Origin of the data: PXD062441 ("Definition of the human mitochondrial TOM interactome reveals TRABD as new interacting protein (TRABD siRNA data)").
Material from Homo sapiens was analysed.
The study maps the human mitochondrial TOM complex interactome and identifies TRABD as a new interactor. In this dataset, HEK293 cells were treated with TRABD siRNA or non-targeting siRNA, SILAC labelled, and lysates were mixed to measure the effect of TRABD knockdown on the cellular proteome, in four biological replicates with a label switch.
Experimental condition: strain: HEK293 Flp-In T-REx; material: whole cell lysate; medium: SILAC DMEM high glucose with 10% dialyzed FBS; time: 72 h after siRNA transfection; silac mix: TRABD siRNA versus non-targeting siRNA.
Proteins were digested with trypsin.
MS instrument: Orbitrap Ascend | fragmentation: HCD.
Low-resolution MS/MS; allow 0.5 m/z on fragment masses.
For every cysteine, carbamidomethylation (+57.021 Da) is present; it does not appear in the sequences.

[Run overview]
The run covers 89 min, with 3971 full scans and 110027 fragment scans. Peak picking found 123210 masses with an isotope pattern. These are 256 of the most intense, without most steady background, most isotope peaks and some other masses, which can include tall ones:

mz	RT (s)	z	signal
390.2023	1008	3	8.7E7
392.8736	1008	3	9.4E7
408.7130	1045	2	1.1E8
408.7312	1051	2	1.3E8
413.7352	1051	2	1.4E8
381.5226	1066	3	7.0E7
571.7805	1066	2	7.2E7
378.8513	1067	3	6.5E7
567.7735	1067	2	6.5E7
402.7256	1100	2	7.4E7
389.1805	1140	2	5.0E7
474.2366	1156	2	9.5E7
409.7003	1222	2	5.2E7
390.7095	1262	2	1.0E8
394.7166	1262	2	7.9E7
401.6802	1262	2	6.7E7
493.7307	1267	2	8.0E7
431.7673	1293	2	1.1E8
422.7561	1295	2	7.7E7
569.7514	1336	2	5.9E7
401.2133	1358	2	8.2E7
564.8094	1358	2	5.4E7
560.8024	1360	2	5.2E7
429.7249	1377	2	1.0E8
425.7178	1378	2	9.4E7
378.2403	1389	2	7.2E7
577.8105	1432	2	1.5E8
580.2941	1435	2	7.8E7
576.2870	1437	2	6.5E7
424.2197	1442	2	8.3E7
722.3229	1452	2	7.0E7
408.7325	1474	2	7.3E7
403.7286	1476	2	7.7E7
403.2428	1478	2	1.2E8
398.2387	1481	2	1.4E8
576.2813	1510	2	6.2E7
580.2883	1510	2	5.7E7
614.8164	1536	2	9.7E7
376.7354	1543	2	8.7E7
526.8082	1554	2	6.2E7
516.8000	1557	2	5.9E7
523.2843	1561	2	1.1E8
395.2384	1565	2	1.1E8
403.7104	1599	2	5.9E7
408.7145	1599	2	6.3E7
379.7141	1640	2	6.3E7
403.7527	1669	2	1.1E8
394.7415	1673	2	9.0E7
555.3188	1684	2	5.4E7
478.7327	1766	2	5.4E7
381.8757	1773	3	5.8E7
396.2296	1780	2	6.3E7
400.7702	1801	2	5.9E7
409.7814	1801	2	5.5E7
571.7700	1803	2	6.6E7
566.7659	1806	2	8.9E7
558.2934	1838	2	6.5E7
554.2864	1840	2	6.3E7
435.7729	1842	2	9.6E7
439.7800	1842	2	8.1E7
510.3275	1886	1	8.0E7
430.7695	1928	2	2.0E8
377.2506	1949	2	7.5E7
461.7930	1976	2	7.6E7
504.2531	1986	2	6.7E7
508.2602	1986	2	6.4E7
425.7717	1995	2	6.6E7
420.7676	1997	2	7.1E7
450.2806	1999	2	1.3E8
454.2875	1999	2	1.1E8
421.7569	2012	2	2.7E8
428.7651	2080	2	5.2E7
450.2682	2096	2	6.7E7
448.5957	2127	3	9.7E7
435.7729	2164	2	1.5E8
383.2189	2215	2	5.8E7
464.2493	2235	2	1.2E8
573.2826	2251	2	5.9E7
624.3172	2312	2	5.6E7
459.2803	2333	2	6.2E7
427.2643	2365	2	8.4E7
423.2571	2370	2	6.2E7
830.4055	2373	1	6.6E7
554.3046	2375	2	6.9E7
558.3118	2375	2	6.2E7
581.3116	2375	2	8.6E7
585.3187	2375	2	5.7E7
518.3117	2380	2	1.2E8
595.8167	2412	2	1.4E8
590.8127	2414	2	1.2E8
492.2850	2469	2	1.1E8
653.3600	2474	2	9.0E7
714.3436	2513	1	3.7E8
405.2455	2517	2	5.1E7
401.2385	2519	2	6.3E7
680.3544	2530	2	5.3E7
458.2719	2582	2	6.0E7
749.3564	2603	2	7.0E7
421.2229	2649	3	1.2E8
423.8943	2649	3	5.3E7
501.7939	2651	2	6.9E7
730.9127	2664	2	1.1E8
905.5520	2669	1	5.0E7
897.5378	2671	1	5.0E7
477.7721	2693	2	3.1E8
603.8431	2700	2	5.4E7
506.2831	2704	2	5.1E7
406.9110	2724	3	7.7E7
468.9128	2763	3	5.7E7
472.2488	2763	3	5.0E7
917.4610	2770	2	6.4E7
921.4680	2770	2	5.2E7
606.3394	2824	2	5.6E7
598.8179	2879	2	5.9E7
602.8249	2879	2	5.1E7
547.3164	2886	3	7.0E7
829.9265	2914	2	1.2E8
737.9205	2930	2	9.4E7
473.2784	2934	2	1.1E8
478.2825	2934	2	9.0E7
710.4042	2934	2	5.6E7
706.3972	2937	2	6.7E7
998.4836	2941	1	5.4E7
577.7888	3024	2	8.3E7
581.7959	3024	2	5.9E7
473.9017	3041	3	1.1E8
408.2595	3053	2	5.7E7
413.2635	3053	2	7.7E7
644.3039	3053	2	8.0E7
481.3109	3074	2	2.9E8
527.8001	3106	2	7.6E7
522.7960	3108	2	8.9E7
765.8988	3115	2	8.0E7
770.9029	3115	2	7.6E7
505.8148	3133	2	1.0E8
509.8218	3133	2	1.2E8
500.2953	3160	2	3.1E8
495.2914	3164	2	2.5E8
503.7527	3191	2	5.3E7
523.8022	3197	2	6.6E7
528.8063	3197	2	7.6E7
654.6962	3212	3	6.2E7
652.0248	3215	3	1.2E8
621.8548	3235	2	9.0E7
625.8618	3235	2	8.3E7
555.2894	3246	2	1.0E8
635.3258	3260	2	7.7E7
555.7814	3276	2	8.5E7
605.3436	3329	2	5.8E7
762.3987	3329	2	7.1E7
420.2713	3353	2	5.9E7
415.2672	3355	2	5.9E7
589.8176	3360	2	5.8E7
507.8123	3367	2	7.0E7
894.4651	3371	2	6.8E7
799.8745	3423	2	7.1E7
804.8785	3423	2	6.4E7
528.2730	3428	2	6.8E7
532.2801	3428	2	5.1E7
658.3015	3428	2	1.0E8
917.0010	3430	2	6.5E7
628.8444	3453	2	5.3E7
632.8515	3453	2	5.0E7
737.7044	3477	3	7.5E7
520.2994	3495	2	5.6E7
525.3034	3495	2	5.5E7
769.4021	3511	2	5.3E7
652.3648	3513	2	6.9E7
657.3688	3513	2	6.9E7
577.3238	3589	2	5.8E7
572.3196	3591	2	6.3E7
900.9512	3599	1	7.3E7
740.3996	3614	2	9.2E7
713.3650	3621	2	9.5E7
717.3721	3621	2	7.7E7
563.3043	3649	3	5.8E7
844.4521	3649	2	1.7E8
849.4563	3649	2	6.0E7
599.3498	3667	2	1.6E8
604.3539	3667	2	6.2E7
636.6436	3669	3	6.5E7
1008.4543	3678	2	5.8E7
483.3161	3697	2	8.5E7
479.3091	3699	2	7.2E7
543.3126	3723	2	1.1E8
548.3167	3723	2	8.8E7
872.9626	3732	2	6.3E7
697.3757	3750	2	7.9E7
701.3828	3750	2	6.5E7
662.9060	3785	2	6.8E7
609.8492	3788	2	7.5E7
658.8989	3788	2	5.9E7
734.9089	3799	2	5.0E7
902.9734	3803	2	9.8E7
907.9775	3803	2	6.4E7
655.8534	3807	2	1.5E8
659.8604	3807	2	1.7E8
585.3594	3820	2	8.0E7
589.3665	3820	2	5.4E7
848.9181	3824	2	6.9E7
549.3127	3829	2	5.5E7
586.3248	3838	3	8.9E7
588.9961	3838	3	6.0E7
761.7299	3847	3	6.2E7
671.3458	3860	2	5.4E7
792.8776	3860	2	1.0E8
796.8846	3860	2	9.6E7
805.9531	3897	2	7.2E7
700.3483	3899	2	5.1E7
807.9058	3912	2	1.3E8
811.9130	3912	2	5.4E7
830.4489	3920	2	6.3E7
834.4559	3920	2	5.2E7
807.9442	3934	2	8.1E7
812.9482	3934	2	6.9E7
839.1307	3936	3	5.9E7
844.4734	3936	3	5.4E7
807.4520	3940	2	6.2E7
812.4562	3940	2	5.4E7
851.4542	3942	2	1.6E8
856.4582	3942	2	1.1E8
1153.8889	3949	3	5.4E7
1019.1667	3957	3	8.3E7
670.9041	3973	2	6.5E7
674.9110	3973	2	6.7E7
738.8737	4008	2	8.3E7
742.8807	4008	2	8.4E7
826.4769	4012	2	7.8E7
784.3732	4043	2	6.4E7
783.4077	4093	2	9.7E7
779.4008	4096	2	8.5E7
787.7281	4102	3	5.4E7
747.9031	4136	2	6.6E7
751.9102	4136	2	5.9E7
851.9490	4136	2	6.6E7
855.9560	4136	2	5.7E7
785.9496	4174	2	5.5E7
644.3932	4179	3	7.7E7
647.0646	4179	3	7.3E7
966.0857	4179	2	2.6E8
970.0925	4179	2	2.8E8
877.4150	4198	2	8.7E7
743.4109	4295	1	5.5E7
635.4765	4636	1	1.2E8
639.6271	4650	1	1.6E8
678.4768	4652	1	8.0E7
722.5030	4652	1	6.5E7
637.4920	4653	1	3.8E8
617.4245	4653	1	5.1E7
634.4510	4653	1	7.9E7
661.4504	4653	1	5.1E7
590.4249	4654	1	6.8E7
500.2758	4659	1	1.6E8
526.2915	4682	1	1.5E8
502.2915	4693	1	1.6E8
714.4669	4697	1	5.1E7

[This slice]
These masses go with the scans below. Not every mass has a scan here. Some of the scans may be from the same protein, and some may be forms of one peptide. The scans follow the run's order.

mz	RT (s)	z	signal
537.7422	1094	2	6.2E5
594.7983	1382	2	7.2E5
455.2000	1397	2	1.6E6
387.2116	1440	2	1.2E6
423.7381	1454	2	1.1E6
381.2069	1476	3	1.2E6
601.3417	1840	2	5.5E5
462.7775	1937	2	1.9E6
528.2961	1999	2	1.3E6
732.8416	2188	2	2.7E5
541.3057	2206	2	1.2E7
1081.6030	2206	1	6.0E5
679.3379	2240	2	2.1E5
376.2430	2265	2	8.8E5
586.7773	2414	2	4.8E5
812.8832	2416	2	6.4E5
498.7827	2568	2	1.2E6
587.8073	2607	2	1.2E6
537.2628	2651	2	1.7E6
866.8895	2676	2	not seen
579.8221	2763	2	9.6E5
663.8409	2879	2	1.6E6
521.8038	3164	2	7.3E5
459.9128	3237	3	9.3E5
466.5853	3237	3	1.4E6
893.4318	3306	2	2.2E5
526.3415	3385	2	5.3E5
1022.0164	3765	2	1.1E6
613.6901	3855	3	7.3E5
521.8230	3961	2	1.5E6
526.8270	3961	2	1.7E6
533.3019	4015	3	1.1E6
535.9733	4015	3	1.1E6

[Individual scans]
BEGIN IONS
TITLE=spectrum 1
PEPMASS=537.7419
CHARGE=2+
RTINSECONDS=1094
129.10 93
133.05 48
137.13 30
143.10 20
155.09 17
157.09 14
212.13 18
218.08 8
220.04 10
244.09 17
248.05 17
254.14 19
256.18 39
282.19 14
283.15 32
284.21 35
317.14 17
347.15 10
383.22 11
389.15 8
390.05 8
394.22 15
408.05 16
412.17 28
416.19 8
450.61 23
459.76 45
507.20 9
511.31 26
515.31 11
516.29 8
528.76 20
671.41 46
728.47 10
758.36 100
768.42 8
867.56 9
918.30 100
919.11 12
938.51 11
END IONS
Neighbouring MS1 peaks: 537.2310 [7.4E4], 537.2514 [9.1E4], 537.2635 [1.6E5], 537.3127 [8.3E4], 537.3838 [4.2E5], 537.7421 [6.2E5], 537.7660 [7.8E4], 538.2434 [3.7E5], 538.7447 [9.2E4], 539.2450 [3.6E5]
ID: GVCSCVEAGK[Label:13C(6)15N(2)]
Certainty: near certain
Protein: DNA (cytosine-5)-methyltransferase 1 (DNMT1, P26358)
Annotation: 155.09 (y1); 212.13 (y2); 283.15 (y3); 412.17 (y4); 511.31 (y5); 256.18 (y5++); 671.41 (y6); 758.36 (y7); 918.30 (y8); 459.76 (y8++); 157.09 (b2); 317.14 (b3); 137.13 (y1-H2O); 394.22 (y4-H2O); 129.10 (a2); 528.76 (precursor-H2O++); 919.11 (y8 isotope)

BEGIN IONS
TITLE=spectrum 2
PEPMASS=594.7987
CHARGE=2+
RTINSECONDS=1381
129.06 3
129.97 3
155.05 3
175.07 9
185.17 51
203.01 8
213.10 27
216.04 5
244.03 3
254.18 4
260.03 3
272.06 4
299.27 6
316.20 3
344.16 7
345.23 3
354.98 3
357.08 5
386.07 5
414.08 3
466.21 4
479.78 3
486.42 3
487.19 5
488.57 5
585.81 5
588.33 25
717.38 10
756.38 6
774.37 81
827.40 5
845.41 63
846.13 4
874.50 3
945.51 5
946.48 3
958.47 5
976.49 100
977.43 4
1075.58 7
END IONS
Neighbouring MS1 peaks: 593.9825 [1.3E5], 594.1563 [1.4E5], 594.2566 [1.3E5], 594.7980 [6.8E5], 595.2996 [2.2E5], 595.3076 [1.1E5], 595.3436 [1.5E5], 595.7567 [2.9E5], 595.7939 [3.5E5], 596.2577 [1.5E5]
ID: LVMAGETTNSR[Label:13C(6)15N(4)]
Certainty: near certain
Protein: DNA (cytosine-5)-methyltransferase 1 (DNMT1, P26358)
Annotation: 272.06 (y2); 386.07 (y3); 487.19 (y4); 588.33 (y5); 717.38 (y6); 774.37 (y7); 845.41 (y8); 976.49 (y9); 1075.58 (y10); 213.10 (b2); 344.16 (b3); 254.18 (y2-H2O); 756.38 (y7-H2O); 827.40 (y8-H2O); 958.47 (y9-H2O); 316.20 (a3); 185.17 (y1 or a2); 585.81 (precursor-H2O++); 977.43 (y9 isotope)

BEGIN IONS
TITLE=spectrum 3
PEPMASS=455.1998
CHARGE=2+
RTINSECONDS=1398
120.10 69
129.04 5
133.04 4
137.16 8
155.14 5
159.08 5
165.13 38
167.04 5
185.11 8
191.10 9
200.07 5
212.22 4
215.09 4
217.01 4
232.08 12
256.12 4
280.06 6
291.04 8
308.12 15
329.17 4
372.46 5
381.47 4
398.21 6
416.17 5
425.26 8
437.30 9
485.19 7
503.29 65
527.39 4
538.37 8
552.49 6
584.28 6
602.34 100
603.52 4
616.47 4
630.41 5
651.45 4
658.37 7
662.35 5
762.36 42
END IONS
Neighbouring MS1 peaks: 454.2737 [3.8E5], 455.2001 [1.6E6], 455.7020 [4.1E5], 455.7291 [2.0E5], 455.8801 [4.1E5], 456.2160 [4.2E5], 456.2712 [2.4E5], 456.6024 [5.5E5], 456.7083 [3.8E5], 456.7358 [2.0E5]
ID: FCVSCAR[Label:13C(6)15N(4)]
Certainty: near certain
Protein: DNA (cytosine-5)-methyltransferase 1 (DNMT1, P26358)
Annotation: 185.11 (y1); 256.12 (y2); 416.17 (y3); 503.29 (y4); 602.34 (y5); 762.36 (y6); 308.12 (b2); 167.04 (y1-H2O); 398.21 (y3-H2O); 485.19 (y4-H2O); 584.28 (y5-H2O); 280.06 (a2); 603.52 (y5 isotope)

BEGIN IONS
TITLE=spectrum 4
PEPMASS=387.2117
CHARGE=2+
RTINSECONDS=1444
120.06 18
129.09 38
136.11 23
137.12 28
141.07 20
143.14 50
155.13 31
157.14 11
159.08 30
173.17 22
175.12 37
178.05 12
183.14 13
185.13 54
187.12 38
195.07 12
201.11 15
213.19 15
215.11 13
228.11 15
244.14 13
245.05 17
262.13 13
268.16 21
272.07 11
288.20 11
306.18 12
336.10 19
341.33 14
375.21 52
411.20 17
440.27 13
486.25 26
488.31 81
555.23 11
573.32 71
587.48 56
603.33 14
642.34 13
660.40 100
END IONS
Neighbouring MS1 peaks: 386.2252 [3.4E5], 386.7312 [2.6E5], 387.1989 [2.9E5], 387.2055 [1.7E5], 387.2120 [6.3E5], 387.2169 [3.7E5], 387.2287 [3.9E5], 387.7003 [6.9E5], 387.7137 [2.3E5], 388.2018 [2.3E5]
ID: LSSGPFR[Label:13C(6)15N(4)]
Certainty: near certain
Protein: DNA (cytosine-5)-methyltransferase 1 (DNMT1, P26358)
Annotation: 185.13 (y1); 486.25 (y4); 573.32 (y5); 660.40 (y6); 201.11 (b2); 288.20 (b3); 411.20 (y3-H2O); 642.34 (y6-H2O); 183.14 (b2-H2O); 173.17 (a2); 120.06 (immonium F)

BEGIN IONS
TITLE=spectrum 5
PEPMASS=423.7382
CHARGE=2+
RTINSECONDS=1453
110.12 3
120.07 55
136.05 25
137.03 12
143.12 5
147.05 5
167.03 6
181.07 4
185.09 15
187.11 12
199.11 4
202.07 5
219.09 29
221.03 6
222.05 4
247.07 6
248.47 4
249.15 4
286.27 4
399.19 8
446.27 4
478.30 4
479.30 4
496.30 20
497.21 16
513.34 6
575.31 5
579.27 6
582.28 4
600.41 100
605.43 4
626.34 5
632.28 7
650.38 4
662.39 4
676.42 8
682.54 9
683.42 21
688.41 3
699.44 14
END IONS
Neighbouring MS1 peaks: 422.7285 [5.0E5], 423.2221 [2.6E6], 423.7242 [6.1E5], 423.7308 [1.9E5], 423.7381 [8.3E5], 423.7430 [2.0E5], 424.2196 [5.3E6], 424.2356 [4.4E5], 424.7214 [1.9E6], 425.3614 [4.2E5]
ID: FVSNITR[Label:13C(6)15N(4)]
Certainty: near certain
Protein: DNA (cytosine-5)-methyltransferase 1 (DNMT1, P26358)
Annotation: 185.09 (y1); 286.27 (y2); 399.19 (y3); 513.34 (y4); 600.41 (y5); 699.44 (y6); 247.07 (b2); 662.39 (b6); 167.03 (y1-H2O); 496.30 (y4-NH3); 582.28 (y5-H2O); 219.09 (a2)

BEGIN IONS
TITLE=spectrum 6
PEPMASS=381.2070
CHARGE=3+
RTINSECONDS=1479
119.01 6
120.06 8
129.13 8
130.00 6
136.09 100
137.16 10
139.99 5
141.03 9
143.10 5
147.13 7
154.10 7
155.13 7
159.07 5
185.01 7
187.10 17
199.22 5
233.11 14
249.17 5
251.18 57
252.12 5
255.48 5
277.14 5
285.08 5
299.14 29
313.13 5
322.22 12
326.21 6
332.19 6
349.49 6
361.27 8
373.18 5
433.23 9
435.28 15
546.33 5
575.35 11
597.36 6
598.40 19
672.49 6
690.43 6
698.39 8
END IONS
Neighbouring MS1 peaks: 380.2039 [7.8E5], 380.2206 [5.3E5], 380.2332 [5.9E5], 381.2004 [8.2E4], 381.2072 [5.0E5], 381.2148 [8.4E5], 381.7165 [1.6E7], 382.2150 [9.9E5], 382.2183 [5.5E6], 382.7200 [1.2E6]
ID: QTTITSHFAK[Label:13C(6)15N(2)]
Certainty: near certain
Protein: DNA (cytosine-5)-methyltransferase 1 (DNMT1, P26358)
Annotation: 373.18 (y3); 187.10 (y3++); 597.36 (y5); 299.14 (y5++); 698.39 (y6); 313.13 (b3-H2O); 120.06 (immonium F)

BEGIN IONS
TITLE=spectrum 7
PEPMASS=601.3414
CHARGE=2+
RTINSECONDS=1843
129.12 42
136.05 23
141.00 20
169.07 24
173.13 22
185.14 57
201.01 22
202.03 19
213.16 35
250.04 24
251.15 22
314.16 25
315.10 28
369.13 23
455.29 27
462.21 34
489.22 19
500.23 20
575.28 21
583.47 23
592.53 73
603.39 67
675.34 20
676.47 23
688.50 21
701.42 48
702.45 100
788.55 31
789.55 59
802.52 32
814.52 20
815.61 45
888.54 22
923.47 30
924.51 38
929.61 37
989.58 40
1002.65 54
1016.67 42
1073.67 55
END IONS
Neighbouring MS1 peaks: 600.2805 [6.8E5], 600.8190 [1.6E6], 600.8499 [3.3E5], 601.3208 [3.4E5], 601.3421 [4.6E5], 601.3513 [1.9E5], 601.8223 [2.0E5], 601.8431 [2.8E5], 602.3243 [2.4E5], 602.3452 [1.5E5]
ID: KATVNLLGEEK
Certainty: near certain
Protein: Receptor expression-enhancing protein 5 (REEP5, Q00765)
Annotation: 462.21 (y4); 575.28 (y5); 688.50 (y6); 802.52 (y7); 1002.65 (y9); 1073.67 (y10); 129.12 (y1-H2O); 592.53 (precursor-H2O++)

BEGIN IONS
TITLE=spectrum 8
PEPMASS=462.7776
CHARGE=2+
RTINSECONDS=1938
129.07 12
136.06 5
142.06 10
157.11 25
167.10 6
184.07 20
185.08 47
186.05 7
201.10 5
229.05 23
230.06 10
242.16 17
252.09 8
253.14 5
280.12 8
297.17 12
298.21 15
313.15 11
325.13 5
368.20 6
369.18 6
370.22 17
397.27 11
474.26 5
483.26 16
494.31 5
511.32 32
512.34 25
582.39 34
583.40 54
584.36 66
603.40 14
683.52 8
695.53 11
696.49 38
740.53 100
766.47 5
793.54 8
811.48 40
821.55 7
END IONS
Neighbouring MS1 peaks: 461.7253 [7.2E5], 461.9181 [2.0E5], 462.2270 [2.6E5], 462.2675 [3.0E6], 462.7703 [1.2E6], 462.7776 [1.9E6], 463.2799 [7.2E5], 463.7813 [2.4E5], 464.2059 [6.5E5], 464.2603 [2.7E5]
ID: LAGVTLGQR[Label:13C(6)15N(4)]
Certainty: near certain
Protein: DNA (cytosine-5)-methyltransferase 1 (DNMT1, P26358)
Annotation: 313.15 (y2); 370.22 (y3); 483.26 (y4); 584.36 (y5); 683.52 (y6); 740.53 (y7); 811.48 (y8); 242.16 (b3); 793.54 (y8-H2O); 397.27 (y8-H2O++); 157.11 (a2); 185.08 (y1 or b2)

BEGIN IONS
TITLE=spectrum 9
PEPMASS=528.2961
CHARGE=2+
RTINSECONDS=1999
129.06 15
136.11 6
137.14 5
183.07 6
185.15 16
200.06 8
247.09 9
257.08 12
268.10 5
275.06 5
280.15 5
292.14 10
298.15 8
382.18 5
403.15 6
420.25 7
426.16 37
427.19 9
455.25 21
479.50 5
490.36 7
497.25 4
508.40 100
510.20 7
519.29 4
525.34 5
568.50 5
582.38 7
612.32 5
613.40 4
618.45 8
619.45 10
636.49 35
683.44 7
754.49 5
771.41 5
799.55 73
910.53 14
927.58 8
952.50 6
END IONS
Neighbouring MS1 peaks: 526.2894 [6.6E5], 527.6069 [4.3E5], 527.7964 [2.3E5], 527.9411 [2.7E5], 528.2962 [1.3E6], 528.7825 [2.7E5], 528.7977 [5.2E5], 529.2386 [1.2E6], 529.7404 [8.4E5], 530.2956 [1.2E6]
ID: GAQYQPILR[Label:13C(6)15N(4)]
Certainty: near certain
Protein: DNA (cytosine-5)-methyltransferase 1 (DNMT1, P26358)
Annotation: 185.15 (y1); 298.15 (y2); 508.40 (y4); 636.49 (y5); 799.55 (y6); 927.58 (y7); 129.06 (b2); 257.08 (b3); 420.25 (b4); 280.15 (y2-H2O); 490.36 (y4-H2O); 618.45 (y5-H2O); 619.45 (y5-NH3); 910.53 (y7-NH3); 403.15 (b4-NH3); 519.29 (precursor-H2O++); 136.11 (immonium Y)

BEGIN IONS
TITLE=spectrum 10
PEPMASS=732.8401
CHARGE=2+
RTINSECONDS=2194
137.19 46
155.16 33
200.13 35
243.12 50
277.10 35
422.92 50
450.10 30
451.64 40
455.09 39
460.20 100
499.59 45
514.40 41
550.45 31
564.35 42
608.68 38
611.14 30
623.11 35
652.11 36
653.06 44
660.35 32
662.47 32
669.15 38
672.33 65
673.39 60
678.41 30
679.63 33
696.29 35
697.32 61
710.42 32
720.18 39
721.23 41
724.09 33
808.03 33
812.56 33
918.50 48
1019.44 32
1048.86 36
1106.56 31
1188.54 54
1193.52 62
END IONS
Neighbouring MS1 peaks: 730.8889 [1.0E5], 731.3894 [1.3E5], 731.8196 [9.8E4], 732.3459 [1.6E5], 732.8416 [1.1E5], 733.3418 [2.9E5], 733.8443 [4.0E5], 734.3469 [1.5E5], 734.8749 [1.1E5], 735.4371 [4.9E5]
ID: FEDCTSENTLIK[Label:13C(6)15N(2)]
Certainty: toss-up
Protein: Pre-mRNA-splicing factor ATP-dependent RNA helicase PRP16 (DHX38, Q92620), if the peptide is right
Annotation: 155.16 (y1); 812.56 (y7); 1188.54 (y10); 277.10 (b2); 653.06 (b5); 137.19 (y1-H2O); 724.09 (precursor-H2O++)

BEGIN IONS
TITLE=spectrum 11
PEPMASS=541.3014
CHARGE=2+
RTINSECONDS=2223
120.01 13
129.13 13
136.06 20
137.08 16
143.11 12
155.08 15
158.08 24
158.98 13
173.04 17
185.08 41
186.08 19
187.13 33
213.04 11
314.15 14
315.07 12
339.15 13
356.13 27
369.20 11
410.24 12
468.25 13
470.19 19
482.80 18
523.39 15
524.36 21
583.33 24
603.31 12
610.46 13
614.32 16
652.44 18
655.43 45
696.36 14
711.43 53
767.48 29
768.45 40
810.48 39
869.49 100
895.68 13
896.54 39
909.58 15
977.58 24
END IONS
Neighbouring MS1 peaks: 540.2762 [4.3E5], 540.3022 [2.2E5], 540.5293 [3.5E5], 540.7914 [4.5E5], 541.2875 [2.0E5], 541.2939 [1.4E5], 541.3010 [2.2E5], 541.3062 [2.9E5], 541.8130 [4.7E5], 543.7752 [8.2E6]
ID: ATVNLLGEEK[Label:13C(6)15N(2)]
Certainty: very likely
Protein: Receptor expression-enhancing protein 5 (REEP5, Q00765)
Annotation: 470.19 (y4); 583.33 (y5); 696.36 (y6); 810.48 (y7); 909.58 (y8); 173.04 (b2); 369.20 (b4-NH3); 652.44 (b7-NH3); 155.08 (y1 or b2-H2O)

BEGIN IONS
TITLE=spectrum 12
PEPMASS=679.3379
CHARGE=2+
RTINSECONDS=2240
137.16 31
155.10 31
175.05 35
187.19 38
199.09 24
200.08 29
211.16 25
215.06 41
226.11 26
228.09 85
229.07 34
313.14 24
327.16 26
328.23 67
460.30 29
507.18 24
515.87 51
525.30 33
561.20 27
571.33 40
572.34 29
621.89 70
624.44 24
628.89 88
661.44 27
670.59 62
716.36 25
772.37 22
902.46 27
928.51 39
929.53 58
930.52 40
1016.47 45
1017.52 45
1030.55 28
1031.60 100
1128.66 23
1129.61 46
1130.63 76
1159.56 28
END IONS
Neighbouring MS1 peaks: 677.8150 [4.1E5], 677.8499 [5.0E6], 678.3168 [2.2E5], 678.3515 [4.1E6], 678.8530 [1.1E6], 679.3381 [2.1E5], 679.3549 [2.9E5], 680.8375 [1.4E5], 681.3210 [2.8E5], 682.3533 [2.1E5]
ID: TPQEDYVEAAVK[Label:13C(6)15N(2)]
Certainty: near certain
Protein: Pre-mRNA-splicing factor ATP-dependent RNA helicase PRP16 (DHX38, Q92620)
Annotation: 155.10 (y1); 525.30 (y5); 624.44 (y6); 313.14 (y6++); 902.46 (y8); 1031.60 (y9); 1159.56 (y10); 628.89 (y11++); 199.09 (b2); 327.16 (b3); 571.33 (b5); 137.16 (y1-H2O); 716.36 (b6-H2O); 507.18 (y5-H2O or y9-H2O++); 670.59 (precursor-H2O++)

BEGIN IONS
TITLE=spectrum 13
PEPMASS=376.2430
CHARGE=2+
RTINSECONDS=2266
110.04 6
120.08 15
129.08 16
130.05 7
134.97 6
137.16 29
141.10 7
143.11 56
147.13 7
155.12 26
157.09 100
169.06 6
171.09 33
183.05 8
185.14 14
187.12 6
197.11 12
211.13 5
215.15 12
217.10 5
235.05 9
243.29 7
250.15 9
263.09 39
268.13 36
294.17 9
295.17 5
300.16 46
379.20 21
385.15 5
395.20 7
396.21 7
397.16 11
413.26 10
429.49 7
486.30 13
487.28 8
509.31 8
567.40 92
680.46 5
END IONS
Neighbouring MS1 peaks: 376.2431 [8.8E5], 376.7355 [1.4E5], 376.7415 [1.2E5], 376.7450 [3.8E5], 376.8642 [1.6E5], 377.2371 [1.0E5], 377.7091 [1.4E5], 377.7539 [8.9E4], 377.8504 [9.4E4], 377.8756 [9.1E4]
ID: AIGLEIK[Label:13C(6)15N(2)]
Certainty: near certain
Protein: DNA (cytosine-5)-methyltransferase 1 (DNMT1, P26358)
Annotation: 155.12 (y1); 268.13 (y2); 397.16 (y3); 567.40 (y5); 680.46 (y6); 185.14 (b2); 137.16 (y1-H2O); 250.15 (y2-H2O); 379.20 (y3-H2O); 157.09 (a2)

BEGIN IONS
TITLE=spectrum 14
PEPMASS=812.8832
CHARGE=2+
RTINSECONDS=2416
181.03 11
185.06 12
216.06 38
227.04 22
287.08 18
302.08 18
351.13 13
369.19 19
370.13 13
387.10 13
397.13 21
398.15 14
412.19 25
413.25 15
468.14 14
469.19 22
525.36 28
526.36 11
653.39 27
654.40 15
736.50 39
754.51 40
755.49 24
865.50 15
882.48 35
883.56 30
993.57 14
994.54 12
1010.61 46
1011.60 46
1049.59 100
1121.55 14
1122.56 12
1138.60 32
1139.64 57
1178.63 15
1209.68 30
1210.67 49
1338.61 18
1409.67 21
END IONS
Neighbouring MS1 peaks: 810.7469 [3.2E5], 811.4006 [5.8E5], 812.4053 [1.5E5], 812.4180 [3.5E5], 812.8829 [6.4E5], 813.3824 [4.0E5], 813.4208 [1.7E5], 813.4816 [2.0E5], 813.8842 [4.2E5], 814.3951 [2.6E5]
ID: SQACEPSEPEIEIK[Label:13C(6)15N(2)]
Certainty: near certain
Protein: DNA (cytosine-5)-methyltransferase 1 (DNMT1, P26358)
Annotation: 397.13 (y3); 736.50 (y6); 865.50 (y7); 1049.59 (y9); 525.36 (y9++); 1178.63 (y10); 1338.61 (y11); 1409.67 (y12); 216.06 (b2); 287.08 (b3)

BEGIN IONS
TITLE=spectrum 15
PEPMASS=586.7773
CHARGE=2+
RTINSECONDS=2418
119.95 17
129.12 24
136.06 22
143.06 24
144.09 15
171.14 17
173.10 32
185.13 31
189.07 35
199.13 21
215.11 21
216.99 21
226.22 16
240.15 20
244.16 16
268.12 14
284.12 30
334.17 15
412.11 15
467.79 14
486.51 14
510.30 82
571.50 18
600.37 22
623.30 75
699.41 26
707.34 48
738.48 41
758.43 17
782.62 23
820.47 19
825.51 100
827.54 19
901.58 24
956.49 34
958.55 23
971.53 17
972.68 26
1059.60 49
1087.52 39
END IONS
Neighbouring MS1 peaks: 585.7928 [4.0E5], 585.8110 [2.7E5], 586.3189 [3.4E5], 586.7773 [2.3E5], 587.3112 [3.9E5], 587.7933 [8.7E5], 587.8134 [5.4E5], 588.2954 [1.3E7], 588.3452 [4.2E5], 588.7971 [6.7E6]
ID: DTMSDLPEVR[Label:13C(6)15N(4)]
Certainty: near certain
Protein: DNA (cytosine-5)-methyltransferase 1 (DNMT1, P26358)
Annotation: 185.13 (y1); 284.12 (y2); 510.30 (y4); 623.30 (y5); 738.48 (y6); 825.51 (y7); 956.49 (y8); 216.99 (b2); 199.13 (b2-H2O); 189.07 (a2)

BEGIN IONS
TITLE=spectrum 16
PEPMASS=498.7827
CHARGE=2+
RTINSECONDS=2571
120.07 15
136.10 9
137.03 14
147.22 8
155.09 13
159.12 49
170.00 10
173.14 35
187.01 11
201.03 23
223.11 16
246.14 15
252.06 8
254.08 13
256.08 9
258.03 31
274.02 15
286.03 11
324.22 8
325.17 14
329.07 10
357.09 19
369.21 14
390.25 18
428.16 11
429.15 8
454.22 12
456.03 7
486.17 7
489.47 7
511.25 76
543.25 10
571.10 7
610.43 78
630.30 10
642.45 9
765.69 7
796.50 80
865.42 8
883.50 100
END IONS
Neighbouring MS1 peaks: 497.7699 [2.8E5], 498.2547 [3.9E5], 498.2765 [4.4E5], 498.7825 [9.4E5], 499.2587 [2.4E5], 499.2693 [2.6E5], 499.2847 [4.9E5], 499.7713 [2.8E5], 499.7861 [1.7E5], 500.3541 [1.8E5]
ID: ISWVGEAVK[Label:13C(6)15N(2)]
Certainty: near certain
Protein: DNA (cytosine-5)-methyltransferase 1 (DNMT1, P26358)
Annotation: 155.09 (y1); 254.08 (y2); 325.17 (y3); 454.22 (y4); 511.25 (y5); 256.08 (y5++); 610.43 (y6); 796.50 (y7); 883.50 (y8); 201.03 (b2); 486.17 (b4); 543.25 (b5); 137.03 (y1-H2O); 865.42 (y8-H2O); 369.21 (b3-H2O); 173.14 (a2); 159.12 (immonium W)

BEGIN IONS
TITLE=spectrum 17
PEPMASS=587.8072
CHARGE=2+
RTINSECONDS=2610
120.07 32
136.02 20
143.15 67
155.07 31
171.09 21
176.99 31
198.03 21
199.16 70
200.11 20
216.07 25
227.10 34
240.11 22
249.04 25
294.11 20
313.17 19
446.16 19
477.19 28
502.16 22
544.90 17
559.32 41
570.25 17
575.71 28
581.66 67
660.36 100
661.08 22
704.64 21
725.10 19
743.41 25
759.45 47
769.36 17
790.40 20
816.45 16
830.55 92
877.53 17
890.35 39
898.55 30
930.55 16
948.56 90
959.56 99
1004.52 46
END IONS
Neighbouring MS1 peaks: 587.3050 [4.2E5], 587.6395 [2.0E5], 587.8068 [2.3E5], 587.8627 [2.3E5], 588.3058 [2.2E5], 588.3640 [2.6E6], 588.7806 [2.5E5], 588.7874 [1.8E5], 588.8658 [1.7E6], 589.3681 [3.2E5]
ID: NTEAVTLNFR[Label:13C(6)15N(4)]
Certainty: near certain
Protein: Cleavage and polyadenylation specificity factor subunit 3 (CPSF3, Q9UKF6)
Annotation: 446.16 (y3); 559.32 (y4); 660.36 (y5); 759.45 (y6); 830.55 (y7); 959.56 (y8); 216.07 (b2); 198.03 (b2-H2O); 199.16 (b2-NH3); 120.07 (immonium F)

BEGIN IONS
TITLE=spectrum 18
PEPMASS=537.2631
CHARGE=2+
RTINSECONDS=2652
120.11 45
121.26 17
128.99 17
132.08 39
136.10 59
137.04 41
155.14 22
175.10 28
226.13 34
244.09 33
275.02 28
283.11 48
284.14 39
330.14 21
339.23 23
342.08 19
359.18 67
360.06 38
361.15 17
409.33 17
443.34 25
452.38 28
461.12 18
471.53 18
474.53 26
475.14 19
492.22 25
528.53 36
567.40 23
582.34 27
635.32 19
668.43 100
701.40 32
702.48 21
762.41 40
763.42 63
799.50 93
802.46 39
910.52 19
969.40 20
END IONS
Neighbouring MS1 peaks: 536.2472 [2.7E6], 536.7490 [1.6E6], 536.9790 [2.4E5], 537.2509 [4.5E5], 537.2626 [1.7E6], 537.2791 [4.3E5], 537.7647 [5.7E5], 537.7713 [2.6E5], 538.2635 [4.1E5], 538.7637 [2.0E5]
ID: NCMTDLLAK[Label:13C(6)15N(2)]
Certainty: near certain
Protein: Receptor expression-enhancing protein 5 (REEP5, Q00765)
Annotation: 155.14 (y1); 226.13 (y2); 339.23 (y3); 452.38 (y4); 567.40 (y5); 668.43 (y6); 799.50 (y7); 275.02 (b2); 528.53 (precursor-H2O++)

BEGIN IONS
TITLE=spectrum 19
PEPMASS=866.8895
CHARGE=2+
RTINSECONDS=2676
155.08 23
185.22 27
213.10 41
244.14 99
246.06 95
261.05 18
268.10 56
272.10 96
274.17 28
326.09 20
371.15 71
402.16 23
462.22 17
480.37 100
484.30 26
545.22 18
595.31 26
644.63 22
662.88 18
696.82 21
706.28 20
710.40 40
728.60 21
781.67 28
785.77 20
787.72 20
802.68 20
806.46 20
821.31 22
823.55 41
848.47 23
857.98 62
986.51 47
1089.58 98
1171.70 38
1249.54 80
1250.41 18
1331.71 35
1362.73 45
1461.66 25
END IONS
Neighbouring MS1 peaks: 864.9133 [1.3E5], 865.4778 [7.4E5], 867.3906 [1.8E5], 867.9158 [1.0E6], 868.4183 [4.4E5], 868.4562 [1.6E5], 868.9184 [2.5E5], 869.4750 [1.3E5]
ID: CIQCGQYLDDPDLK[Label:13C(6)15N(2)]
Certainty: near certain
Protein: DNA (cytosine-5)-methyltransferase 1 (DNMT1, P26358)
Annotation: 155.08 (y1); 268.10 (y2); 480.37 (y4); 595.31 (y5); 710.40 (y6); 823.55 (y7); 986.51 (y8); 1171.70 (y10); 1331.71 (y11); 274.17 (b2); 402.16 (b3); 462.22 (y4-H2O); 806.46 (y7-NH3); 545.22 (b4-NH3); 246.06 (a2); 857.98 (precursor-H2O++)

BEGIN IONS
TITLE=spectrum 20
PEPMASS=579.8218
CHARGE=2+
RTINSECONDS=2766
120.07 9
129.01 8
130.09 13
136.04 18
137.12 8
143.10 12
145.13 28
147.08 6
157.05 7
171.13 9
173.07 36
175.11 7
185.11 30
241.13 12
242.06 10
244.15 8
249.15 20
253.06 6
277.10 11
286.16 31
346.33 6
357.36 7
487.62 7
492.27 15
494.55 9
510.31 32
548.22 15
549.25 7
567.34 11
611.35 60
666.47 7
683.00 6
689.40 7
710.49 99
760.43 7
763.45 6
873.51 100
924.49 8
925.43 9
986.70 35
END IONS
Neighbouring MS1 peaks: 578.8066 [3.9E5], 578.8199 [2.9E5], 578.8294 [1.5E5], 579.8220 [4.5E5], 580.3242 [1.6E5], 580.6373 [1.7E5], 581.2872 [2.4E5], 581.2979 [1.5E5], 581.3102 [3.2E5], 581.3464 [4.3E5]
ID: TALYVTPLDR[Label:13C(6)15N(4)]
Certainty: near certain
Protein: CGG triplet repeat-binding protein 1 (CGGBP1, Q9UFW8)
Annotation: 185.11 (y1); 510.31 (y4); 611.35 (y5); 710.49 (y6); 873.51 (y7); 986.70 (y8); 173.07 (b2); 286.16 (b3); 548.22 (b5); 492.27 (y4-H2O); 145.13 (a2); 136.04 (immonium Y)

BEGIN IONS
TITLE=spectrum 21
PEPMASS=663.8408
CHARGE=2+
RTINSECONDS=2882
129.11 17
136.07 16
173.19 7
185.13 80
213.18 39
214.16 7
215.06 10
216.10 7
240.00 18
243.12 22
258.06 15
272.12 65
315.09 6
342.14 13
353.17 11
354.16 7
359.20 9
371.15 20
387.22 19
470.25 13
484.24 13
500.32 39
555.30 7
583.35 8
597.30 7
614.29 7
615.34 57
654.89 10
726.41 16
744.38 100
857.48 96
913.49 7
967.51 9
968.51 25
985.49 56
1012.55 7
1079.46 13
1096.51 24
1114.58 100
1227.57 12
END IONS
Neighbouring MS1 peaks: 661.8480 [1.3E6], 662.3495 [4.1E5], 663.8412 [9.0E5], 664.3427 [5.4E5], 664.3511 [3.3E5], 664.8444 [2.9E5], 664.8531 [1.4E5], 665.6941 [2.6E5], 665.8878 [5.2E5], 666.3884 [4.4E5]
ID: VLEQLEDLDSR[Label:13C(6)15N(4)]
Certainty: near certain
Protein: DNA (cytosine-5)-methyltransferase 1 (DNMT1, P26358)
Annotation: 185.13 (y1); 272.12 (y2); 387.22 (y3); 500.32 (y4); 615.34 (y5); 744.38 (y6); 857.48 (y7); 985.49 (y8); 1114.58 (y9); 1227.57 (y10); 614.29 (y10++); 213.18 (b2); 342.14 (b3); 470.25 (b4); 583.35 (b5); 597.30 (y5-H2O); 726.41 (y6-H2O); 967.51 (y8-H2O); 968.51 (y8-NH3); 484.24 (y8-H2O++); 1096.51 (y9-H2O); 555.30 (a5); 654.89 (precursor-H2O++)

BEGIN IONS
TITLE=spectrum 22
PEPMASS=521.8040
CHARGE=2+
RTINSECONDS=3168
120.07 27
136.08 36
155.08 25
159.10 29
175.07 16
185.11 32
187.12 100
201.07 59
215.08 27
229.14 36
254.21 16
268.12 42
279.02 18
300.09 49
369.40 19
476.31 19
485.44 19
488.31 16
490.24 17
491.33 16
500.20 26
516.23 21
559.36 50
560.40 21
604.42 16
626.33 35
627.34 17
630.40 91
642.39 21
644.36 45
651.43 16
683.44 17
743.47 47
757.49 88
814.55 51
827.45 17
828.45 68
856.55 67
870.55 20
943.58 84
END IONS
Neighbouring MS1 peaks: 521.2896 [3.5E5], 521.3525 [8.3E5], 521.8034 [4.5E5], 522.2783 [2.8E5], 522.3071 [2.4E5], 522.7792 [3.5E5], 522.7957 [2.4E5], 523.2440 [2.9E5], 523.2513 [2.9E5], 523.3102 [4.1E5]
ID: VSVIQDFVK[Label:13C(6)15N(2)]
Certainty: near certain
Protein: CGG triplet repeat-binding protein 1 (CGGBP1, Q9UFW8)
Annotation: 155.08 (y1); 254.21 (y2); 516.23 (y4); 644.36 (y5); 757.49 (y6); 856.55 (y7); 943.58 (y8); 187.12 (b2); 642.39 (b6); 268.12 (b3-H2O); 870.55 (b8-H2O); 159.10 (a2); 120.07 (immonium F)

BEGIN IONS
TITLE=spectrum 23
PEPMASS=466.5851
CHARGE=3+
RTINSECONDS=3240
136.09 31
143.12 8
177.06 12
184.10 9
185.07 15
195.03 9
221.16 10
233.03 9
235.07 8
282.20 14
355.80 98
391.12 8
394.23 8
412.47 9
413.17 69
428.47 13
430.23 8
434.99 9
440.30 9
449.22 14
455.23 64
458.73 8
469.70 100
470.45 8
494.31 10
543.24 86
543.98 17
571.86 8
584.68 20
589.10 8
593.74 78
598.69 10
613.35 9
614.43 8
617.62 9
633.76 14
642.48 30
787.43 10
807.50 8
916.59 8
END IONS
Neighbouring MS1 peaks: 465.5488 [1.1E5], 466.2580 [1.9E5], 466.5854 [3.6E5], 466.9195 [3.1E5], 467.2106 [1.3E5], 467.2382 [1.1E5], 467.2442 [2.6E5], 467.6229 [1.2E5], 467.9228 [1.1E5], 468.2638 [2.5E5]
ID: NPTFLDYVR[Label:13C(6)15N(4)]PR[Label:13C(6)15N(4)]
Certainty: near certain
Protein: Sterol O-acyltransferase 1 (SOAT1, P35610)
Annotation: 185.07 (y1); 282.20 (y2); 355.80 (y5++); 413.17 (y6++); 469.70 (y7++); 543.24 (y8++); 593.74 (y9++); 642.48 (y10++); 430.23 (y3-H2O); 807.50 (y6-H2O); 195.03 (b2-NH3); 184.10 (a2); 136.09 (immonium Y)

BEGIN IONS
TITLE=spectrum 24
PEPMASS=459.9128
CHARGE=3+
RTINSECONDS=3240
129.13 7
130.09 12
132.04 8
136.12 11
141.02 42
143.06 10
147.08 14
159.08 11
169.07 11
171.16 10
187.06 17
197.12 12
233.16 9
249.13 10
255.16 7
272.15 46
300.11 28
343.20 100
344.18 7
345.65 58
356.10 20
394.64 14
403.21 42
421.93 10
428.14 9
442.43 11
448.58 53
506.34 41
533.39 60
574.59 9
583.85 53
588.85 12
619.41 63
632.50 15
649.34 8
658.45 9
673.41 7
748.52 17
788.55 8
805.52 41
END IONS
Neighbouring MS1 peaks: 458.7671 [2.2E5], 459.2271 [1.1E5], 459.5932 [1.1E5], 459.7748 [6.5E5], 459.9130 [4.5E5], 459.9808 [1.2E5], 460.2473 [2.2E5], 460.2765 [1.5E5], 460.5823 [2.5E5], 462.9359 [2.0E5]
Compared with scan 23, the neutral mass is about 20.02 Da lighter. Moved by the same mass, divided by the ion's charge: that scan's y5++ to 345.65, y6++ to 403.21, y8++ to 533.39, y9++ to 583.85, y10++ to 632.50.
ID: NPTFLDYVRPR
Certainty: near certain
Protein: Sterol O-acyltransferase 1 (SOAT1, P35610)
Annotation: 272.15 (y2); 428.14 (y3); 345.65 (y5++); 805.52 (y6); 403.21 (y6++); 533.39 (y8++); 356.10 (y8+++); 583.85 (y9++); 632.50 (y10++); 421.93 (y10+++); 255.16 (y2-NH3); 673.41 (y5-NH3); 788.55 (y6-NH3); 136.12 (immonium Y)

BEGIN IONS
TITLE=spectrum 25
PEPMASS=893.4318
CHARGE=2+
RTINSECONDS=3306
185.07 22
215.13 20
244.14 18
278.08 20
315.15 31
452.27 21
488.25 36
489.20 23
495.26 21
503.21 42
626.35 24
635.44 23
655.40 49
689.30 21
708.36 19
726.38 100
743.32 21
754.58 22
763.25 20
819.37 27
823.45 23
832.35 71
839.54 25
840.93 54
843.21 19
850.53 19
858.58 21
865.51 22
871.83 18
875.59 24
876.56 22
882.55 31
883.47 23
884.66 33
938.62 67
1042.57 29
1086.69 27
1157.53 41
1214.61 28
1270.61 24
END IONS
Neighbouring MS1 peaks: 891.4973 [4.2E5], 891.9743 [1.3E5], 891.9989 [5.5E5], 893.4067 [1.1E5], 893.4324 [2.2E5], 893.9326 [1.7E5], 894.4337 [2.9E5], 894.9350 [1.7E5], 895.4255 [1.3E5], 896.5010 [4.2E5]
ID: LEGTDLDCQVGGLICK[Label:13C(6)15N(2)]
Certainty: very likely
Protein: Pre-mRNA-splicing factor ATP-dependent RNA helicase PRP16 (DHX38, Q92620)
Annotation: 315.15 (y2); 655.40 (y6); 754.58 (y7); 882.55 (y8); 1042.57 (y9); 1157.53 (y10); 1270.61 (y11); 865.51 (y8-NH3); 726.38 (b7-H2O); 215.13 (a2); 488.25 (a5); 884.66 (precursor-H2O++); 883.47 (y8 isotope)

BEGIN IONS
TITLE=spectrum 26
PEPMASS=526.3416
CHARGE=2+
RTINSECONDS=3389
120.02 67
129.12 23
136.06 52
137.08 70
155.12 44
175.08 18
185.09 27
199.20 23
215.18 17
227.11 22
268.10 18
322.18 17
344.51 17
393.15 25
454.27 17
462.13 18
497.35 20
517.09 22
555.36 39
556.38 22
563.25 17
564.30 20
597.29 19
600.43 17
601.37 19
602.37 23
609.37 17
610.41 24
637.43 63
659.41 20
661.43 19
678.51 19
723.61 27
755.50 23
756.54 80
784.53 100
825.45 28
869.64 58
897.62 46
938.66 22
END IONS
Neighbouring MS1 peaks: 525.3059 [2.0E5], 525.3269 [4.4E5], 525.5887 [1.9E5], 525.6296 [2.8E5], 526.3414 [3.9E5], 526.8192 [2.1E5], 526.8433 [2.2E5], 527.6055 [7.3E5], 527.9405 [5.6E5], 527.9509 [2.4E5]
ID: IIR[Label:13C(6)15N(4)]PFFLK[Label:13C(6)15N(2)]
Certainty: near certain
Protein: Receptor expression-enhancing protein 5 (REEP5, Q00765)
Annotation: 155.12 (y1); 268.10 (y2); 659.41 (y5); 825.45 (y6); 938.66 (y7); 227.11 (b2); 393.15 (b3); 637.43 (b5); 784.53 (b6); 897.62 (b7); 137.08 (y1-H2O); 199.20 (a2); 120.02 (immonium F)

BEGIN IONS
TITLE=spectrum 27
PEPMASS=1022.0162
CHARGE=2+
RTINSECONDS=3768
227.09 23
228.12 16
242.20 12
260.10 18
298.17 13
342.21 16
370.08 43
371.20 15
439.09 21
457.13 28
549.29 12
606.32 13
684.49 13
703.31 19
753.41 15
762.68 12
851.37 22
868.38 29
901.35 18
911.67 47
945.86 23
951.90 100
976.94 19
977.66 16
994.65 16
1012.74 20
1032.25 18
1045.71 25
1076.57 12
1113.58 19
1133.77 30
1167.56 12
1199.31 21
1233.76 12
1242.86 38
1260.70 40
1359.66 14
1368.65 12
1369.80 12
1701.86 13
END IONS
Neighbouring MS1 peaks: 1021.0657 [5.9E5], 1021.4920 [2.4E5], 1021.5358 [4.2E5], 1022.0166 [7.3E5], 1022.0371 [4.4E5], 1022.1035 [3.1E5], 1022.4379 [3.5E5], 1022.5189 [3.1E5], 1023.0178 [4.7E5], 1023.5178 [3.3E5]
ID: LNNPGSTVFTEDCNILLK[Label:13C(6)15N(2)]
Certainty: very likely
Protein: DNA (cytosine-5)-methyltransferase 1 (DNMT1, P26358)
Annotation: 1113.58 (y9); 1260.70 (y10); 1359.66 (y11); 1701.86 (y15); 851.37 (y15++); 228.12 (b2); 342.21 (b3); 684.49 (b7)

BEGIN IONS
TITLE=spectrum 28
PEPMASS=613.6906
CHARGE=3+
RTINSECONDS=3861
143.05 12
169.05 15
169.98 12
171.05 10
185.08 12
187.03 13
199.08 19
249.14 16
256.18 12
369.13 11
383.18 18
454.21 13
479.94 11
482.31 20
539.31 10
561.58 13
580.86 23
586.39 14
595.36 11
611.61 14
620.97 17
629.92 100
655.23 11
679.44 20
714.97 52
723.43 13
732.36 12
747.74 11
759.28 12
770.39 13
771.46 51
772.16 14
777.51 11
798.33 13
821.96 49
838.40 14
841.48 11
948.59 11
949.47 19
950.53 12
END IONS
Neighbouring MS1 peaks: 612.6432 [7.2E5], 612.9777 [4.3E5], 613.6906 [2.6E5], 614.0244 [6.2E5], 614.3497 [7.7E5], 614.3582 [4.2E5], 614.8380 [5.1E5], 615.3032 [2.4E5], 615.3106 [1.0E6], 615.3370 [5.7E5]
ID: VPTLAVPAISLPDDVR[Label:13C(6)15N(4)]R[Label:13C(6)15N(4)]
Certainty: near certain
Protein: DNA (cytosine-5)-methyltransferase 1 (DNMT1, P26358)
Annotation: 185.08 (y1); 777.51 (y6); 629.92 (y11++); 679.44 (y12++); 714.97 (y13++); 771.46 (y14++); 821.96 (y15++); 482.31 (b5); 949.47 (b10); 169.05 (a2); 950.53 (b10 isotope)

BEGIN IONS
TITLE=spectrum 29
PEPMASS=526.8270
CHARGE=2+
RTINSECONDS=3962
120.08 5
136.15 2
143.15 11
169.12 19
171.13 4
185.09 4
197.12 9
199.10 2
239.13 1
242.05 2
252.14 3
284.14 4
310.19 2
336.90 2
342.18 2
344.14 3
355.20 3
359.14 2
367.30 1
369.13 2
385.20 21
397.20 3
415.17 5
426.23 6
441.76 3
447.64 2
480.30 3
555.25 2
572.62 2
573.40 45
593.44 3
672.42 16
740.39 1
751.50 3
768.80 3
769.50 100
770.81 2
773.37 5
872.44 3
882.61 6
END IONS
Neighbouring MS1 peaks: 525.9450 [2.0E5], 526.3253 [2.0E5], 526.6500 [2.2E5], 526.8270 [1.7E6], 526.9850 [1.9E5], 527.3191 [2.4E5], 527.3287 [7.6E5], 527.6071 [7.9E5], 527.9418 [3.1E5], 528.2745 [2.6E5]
ID: GLIPVFALGR[Label:13C(6)15N(4)]
Certainty: near certain
Protein: Cleavage and polyadenylation specificity factor subunit 3 (CPSF3, Q9UKF6)
Annotation: 185.09 (y1); 355.20 (y3); 426.23 (y4); 573.40 (y5); 672.42 (y6); 769.50 (y7); 385.20 (y7++); 882.61 (y8); 441.76 (y8++); 171.13 (b2); 284.14 (b3); 480.30 (b5); 169.12 (y3-H2O++); 751.50 (y7-H2O); 143.15 (a2); 120.08 (immonium F)

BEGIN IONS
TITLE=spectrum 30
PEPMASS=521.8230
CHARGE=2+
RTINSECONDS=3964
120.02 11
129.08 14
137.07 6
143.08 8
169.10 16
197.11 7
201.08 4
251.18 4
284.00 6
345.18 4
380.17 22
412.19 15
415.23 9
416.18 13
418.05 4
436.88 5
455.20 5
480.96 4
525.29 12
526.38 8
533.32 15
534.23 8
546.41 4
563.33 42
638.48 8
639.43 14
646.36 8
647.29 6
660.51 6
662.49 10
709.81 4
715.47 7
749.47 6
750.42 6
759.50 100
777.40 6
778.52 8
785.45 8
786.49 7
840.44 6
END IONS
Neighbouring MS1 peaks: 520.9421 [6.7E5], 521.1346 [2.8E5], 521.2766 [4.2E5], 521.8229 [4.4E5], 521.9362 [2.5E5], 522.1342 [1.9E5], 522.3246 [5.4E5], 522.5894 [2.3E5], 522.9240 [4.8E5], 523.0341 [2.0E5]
Compared with scan 29, the neutral mass is about 10.01 Da lighter. Moved by the same mass: that scan's y3 to 345.18, y4 to 416.18, y5 to 563.33, y6 to 662.49, y7 to 759.50.
ID: GLIPVFALGR
Certainty: near certain
Protein: Cleavage and polyadenylation specificity factor subunit 3 (CPSF3, Q9UKF6)
Annotation: 345.18 (y3); 416.18 (y4); 563.33 (y5); 662.49 (y6); 759.50 (y7); 380.17 (y7++); 436.88 (y8++); 546.41 (y5-NH3); 143.08 (a2); 120.02 (immonium F)

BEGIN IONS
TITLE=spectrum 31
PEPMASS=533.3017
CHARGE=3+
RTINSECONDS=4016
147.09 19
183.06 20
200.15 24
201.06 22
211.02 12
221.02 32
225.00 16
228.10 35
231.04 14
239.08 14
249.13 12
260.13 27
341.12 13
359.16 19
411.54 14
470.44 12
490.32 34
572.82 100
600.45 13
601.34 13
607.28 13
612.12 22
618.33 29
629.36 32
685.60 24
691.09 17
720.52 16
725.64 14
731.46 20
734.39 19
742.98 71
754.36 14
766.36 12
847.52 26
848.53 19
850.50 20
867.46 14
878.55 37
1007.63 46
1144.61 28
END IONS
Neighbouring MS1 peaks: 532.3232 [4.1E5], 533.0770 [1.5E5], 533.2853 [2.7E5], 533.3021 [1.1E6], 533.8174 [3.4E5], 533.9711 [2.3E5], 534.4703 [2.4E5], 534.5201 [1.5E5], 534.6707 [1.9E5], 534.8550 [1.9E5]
ID: LNLLHEFLQTEIK
Certainty: near certain
Protein: DNA (cytosine-5)-methyltransferase 1 (DNMT1, P26358)
Annotation: 147.09 (y1); 260.13 (y2); 490.32 (y4); 618.33 (y5); 731.46 (y6); 878.55 (y7); 1007.63 (y8); 1144.61 (y9); 572.82 (y9++); 629.36 (y10++); 742.98 (y12++); 228.10 (b2); 341.12 (b3); 720.52 (b6); 867.46 (b7); 850.50 (b7-NH3); 200.15 (a2); 734.39 (y12-NH3++ or y12-H2O++)

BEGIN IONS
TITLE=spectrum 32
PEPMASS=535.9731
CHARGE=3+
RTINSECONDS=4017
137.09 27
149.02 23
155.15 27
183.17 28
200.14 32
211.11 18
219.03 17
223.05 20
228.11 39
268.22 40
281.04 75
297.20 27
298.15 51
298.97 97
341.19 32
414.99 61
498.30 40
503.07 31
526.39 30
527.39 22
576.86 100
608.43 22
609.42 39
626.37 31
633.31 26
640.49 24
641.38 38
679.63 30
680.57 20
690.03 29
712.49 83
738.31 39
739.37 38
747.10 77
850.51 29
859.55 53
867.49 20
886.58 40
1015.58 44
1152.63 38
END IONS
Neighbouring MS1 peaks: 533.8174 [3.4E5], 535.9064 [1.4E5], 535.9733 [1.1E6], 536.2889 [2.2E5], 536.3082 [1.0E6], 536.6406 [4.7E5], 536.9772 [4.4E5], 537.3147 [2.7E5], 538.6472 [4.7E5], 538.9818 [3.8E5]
Compared with scan 31, the neutral mass is about 8.01 Da heavier. Shared peaks include that scan's b2, b3 and b7. Shifted by that mass: scan 31's y1 to 155.15, y2 to 268.22, y4 to 498.30, y5 to 626.37, y7 to 886.58.
ID: LNLLHEFLQTEIK[Label:13C(6)15N(2)]
Certainty: near certain
Protein: DNA (cytosine-5)-methyltransferase 1 (DNMT1, P26358)
Annotation: 155.15 (y1); 268.22 (y2); 498.30 (y4); 626.37 (y5); 886.58 (y7); 1015.58 (y8); 1152.63 (y9); 576.86 (y9++); 633.31 (y10++); 690.03 (y11++); 747.10 (y12++); 228.11 (b2); 341.19 (b3); 867.49 (b7); 137.09 (y1-H2O); 608.43 (y5-H2O); 211.11 (b2-NH3); 200.14 (a2)

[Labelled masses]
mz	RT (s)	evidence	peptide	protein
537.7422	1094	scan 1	GVCSCVEAGK[Label:13C(6)15N(2)]	DNMT1
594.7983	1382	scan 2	LVMAGETTNSR[Label:13C(6)15N(4)]	DNMT1
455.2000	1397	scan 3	FCVSCAR[Label:13C(6)15N(4)]	DNMT1
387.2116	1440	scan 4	LSSGPFR[Label:13C(6)15N(4)]	DNMT1
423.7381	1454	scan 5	FVSNITR[Label:13C(6)15N(4)]	DNMT1
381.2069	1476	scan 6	QTTITSHFAK[Label:13C(6)15N(2)]	DNMT1
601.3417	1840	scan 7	KATVNLLGEEK	REEP5
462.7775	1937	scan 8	LAGVTLGQR[Label:13C(6)15N(4)]	DNMT1
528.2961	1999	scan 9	GAQYQPILR[Label:13C(6)15N(4)]	DNMT1
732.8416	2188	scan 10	FEDCTSENTLIK[Label:13C(6)15N(2)] (only a guess)	DHX38, if the peptide is right
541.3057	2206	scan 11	ATVNLLGEEK[Label:13C(6)15N(2)]	REEP5
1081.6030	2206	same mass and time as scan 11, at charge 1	ATVNLLGEEK[Label:13C(6)15N(2)]	REEP5
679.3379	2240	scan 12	TPQEDYVEAAVK[Label:13C(6)15N(2)]	DHX38
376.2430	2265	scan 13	AIGLEIK[Label:13C(6)15N(2)]	DNMT1
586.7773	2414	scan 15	DTMSDLPEVR[Label:13C(6)15N(4)]	DNMT1
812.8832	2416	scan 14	SQACEPSEPEIEIK[Label:13C(6)15N(2)]	DNMT1
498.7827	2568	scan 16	ISWVGEAVK[Label:13C(6)15N(2)]	DNMT1
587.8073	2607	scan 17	NTEAVTLNFR[Label:13C(6)15N(4)]	CPSF3
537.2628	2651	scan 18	NCMTDLLAK[Label:13C(6)15N(2)]	REEP5
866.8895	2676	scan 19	CIQCGQYLDDPDLK[Label:13C(6)15N(2)]	DNMT1
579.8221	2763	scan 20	TALYVTPLDR[Label:13C(6)15N(4)]	CGGBP1
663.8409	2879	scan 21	VLEQLEDLDSR[Label:13C(6)15N(4)]	DNMT1
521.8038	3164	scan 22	VSVIQDFVK[Label:13C(6)15N(2)]	CGGBP1
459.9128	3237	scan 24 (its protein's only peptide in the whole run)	NPTFLDYVRPR	SOAT1 (rests on one peptide)
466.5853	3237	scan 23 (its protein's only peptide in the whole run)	NPTFLDYVR[Label:13C(6)15N(4)]PR[Label:13C(6)15N(4)]	SOAT1 (rests on one peptide)
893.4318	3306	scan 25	LEGTDLDCQVGGLICK[Label:13C(6)15N(2)]	DHX38
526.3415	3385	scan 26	IIR[Label:13C(6)15N(4)]PFFLK[Label:13C(6)15N(2)]	REEP5
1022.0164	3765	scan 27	LNNPGSTVFTEDCNILLK[Label:13C(6)15N(2)]	DNMT1
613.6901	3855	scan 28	VPTLAVPAISLPDDVR[Label:13C(6)15N(4)]R[Label:13C(6)15N(4)]	DNMT1
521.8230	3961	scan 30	GLIPVFALGR	CPSF3
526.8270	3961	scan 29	GLIPVFALGR[Label:13C(6)15N(4)]	CPSF3
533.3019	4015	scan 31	LNLLHEFLQTEIK	DNMT1
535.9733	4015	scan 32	LNLLHEFLQTEIK[Label:13C(6)15N(2)]	DNMT1

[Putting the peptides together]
- Scans 1, 2, 3, 4, 5, 6, 8, 9, 13, 14, 15, 16, 19, 21, 27, 28, 31 and 32: 17 peptides of DNA (cytosine-5)-methyltransferase 1 (DNMT1, P26358). These scans cover residues 10-26, 46-58, 164-173, 353-366, 587-595, 731-739, 892-898, 910-920, 1122-1135, 1179-1207, 1350-1363, 1369-1378, 1402-1410, 1474-1483 and 1587-1593 of its 1616 residues.
- Scans 7, 11, 18 and 26: 4 peptides of Receptor expression-enhancing protein 5 (REEP5, Q00765). These scans cover residues 17-25, 140-147 and 176-186 of its 189 residues.
- Scans 12 and 25: 2 peptides of Pre-mRNA-splicing factor ATP-dependent RNA helicase PRP16 (DHX38, Q92620). These scans cover residues 13-28 and 718-729 of its 1227 residues. Scan 10 may belong here too.
- Scans 17, 29 and 30: 2 peptides of Cleavage and polyadenylation specificity factor subunit 3 (CPSF3, Q9UKF6). These scans cover residues 236-245 and 450-459 of its 684 residues.
- Scans 20 and 22: 2 peptides of CGG triplet repeat-binding protein 1 (CGGBP1, Q9UFW8). These scans cover residues 17-26 and 101-109 of its 167 residues.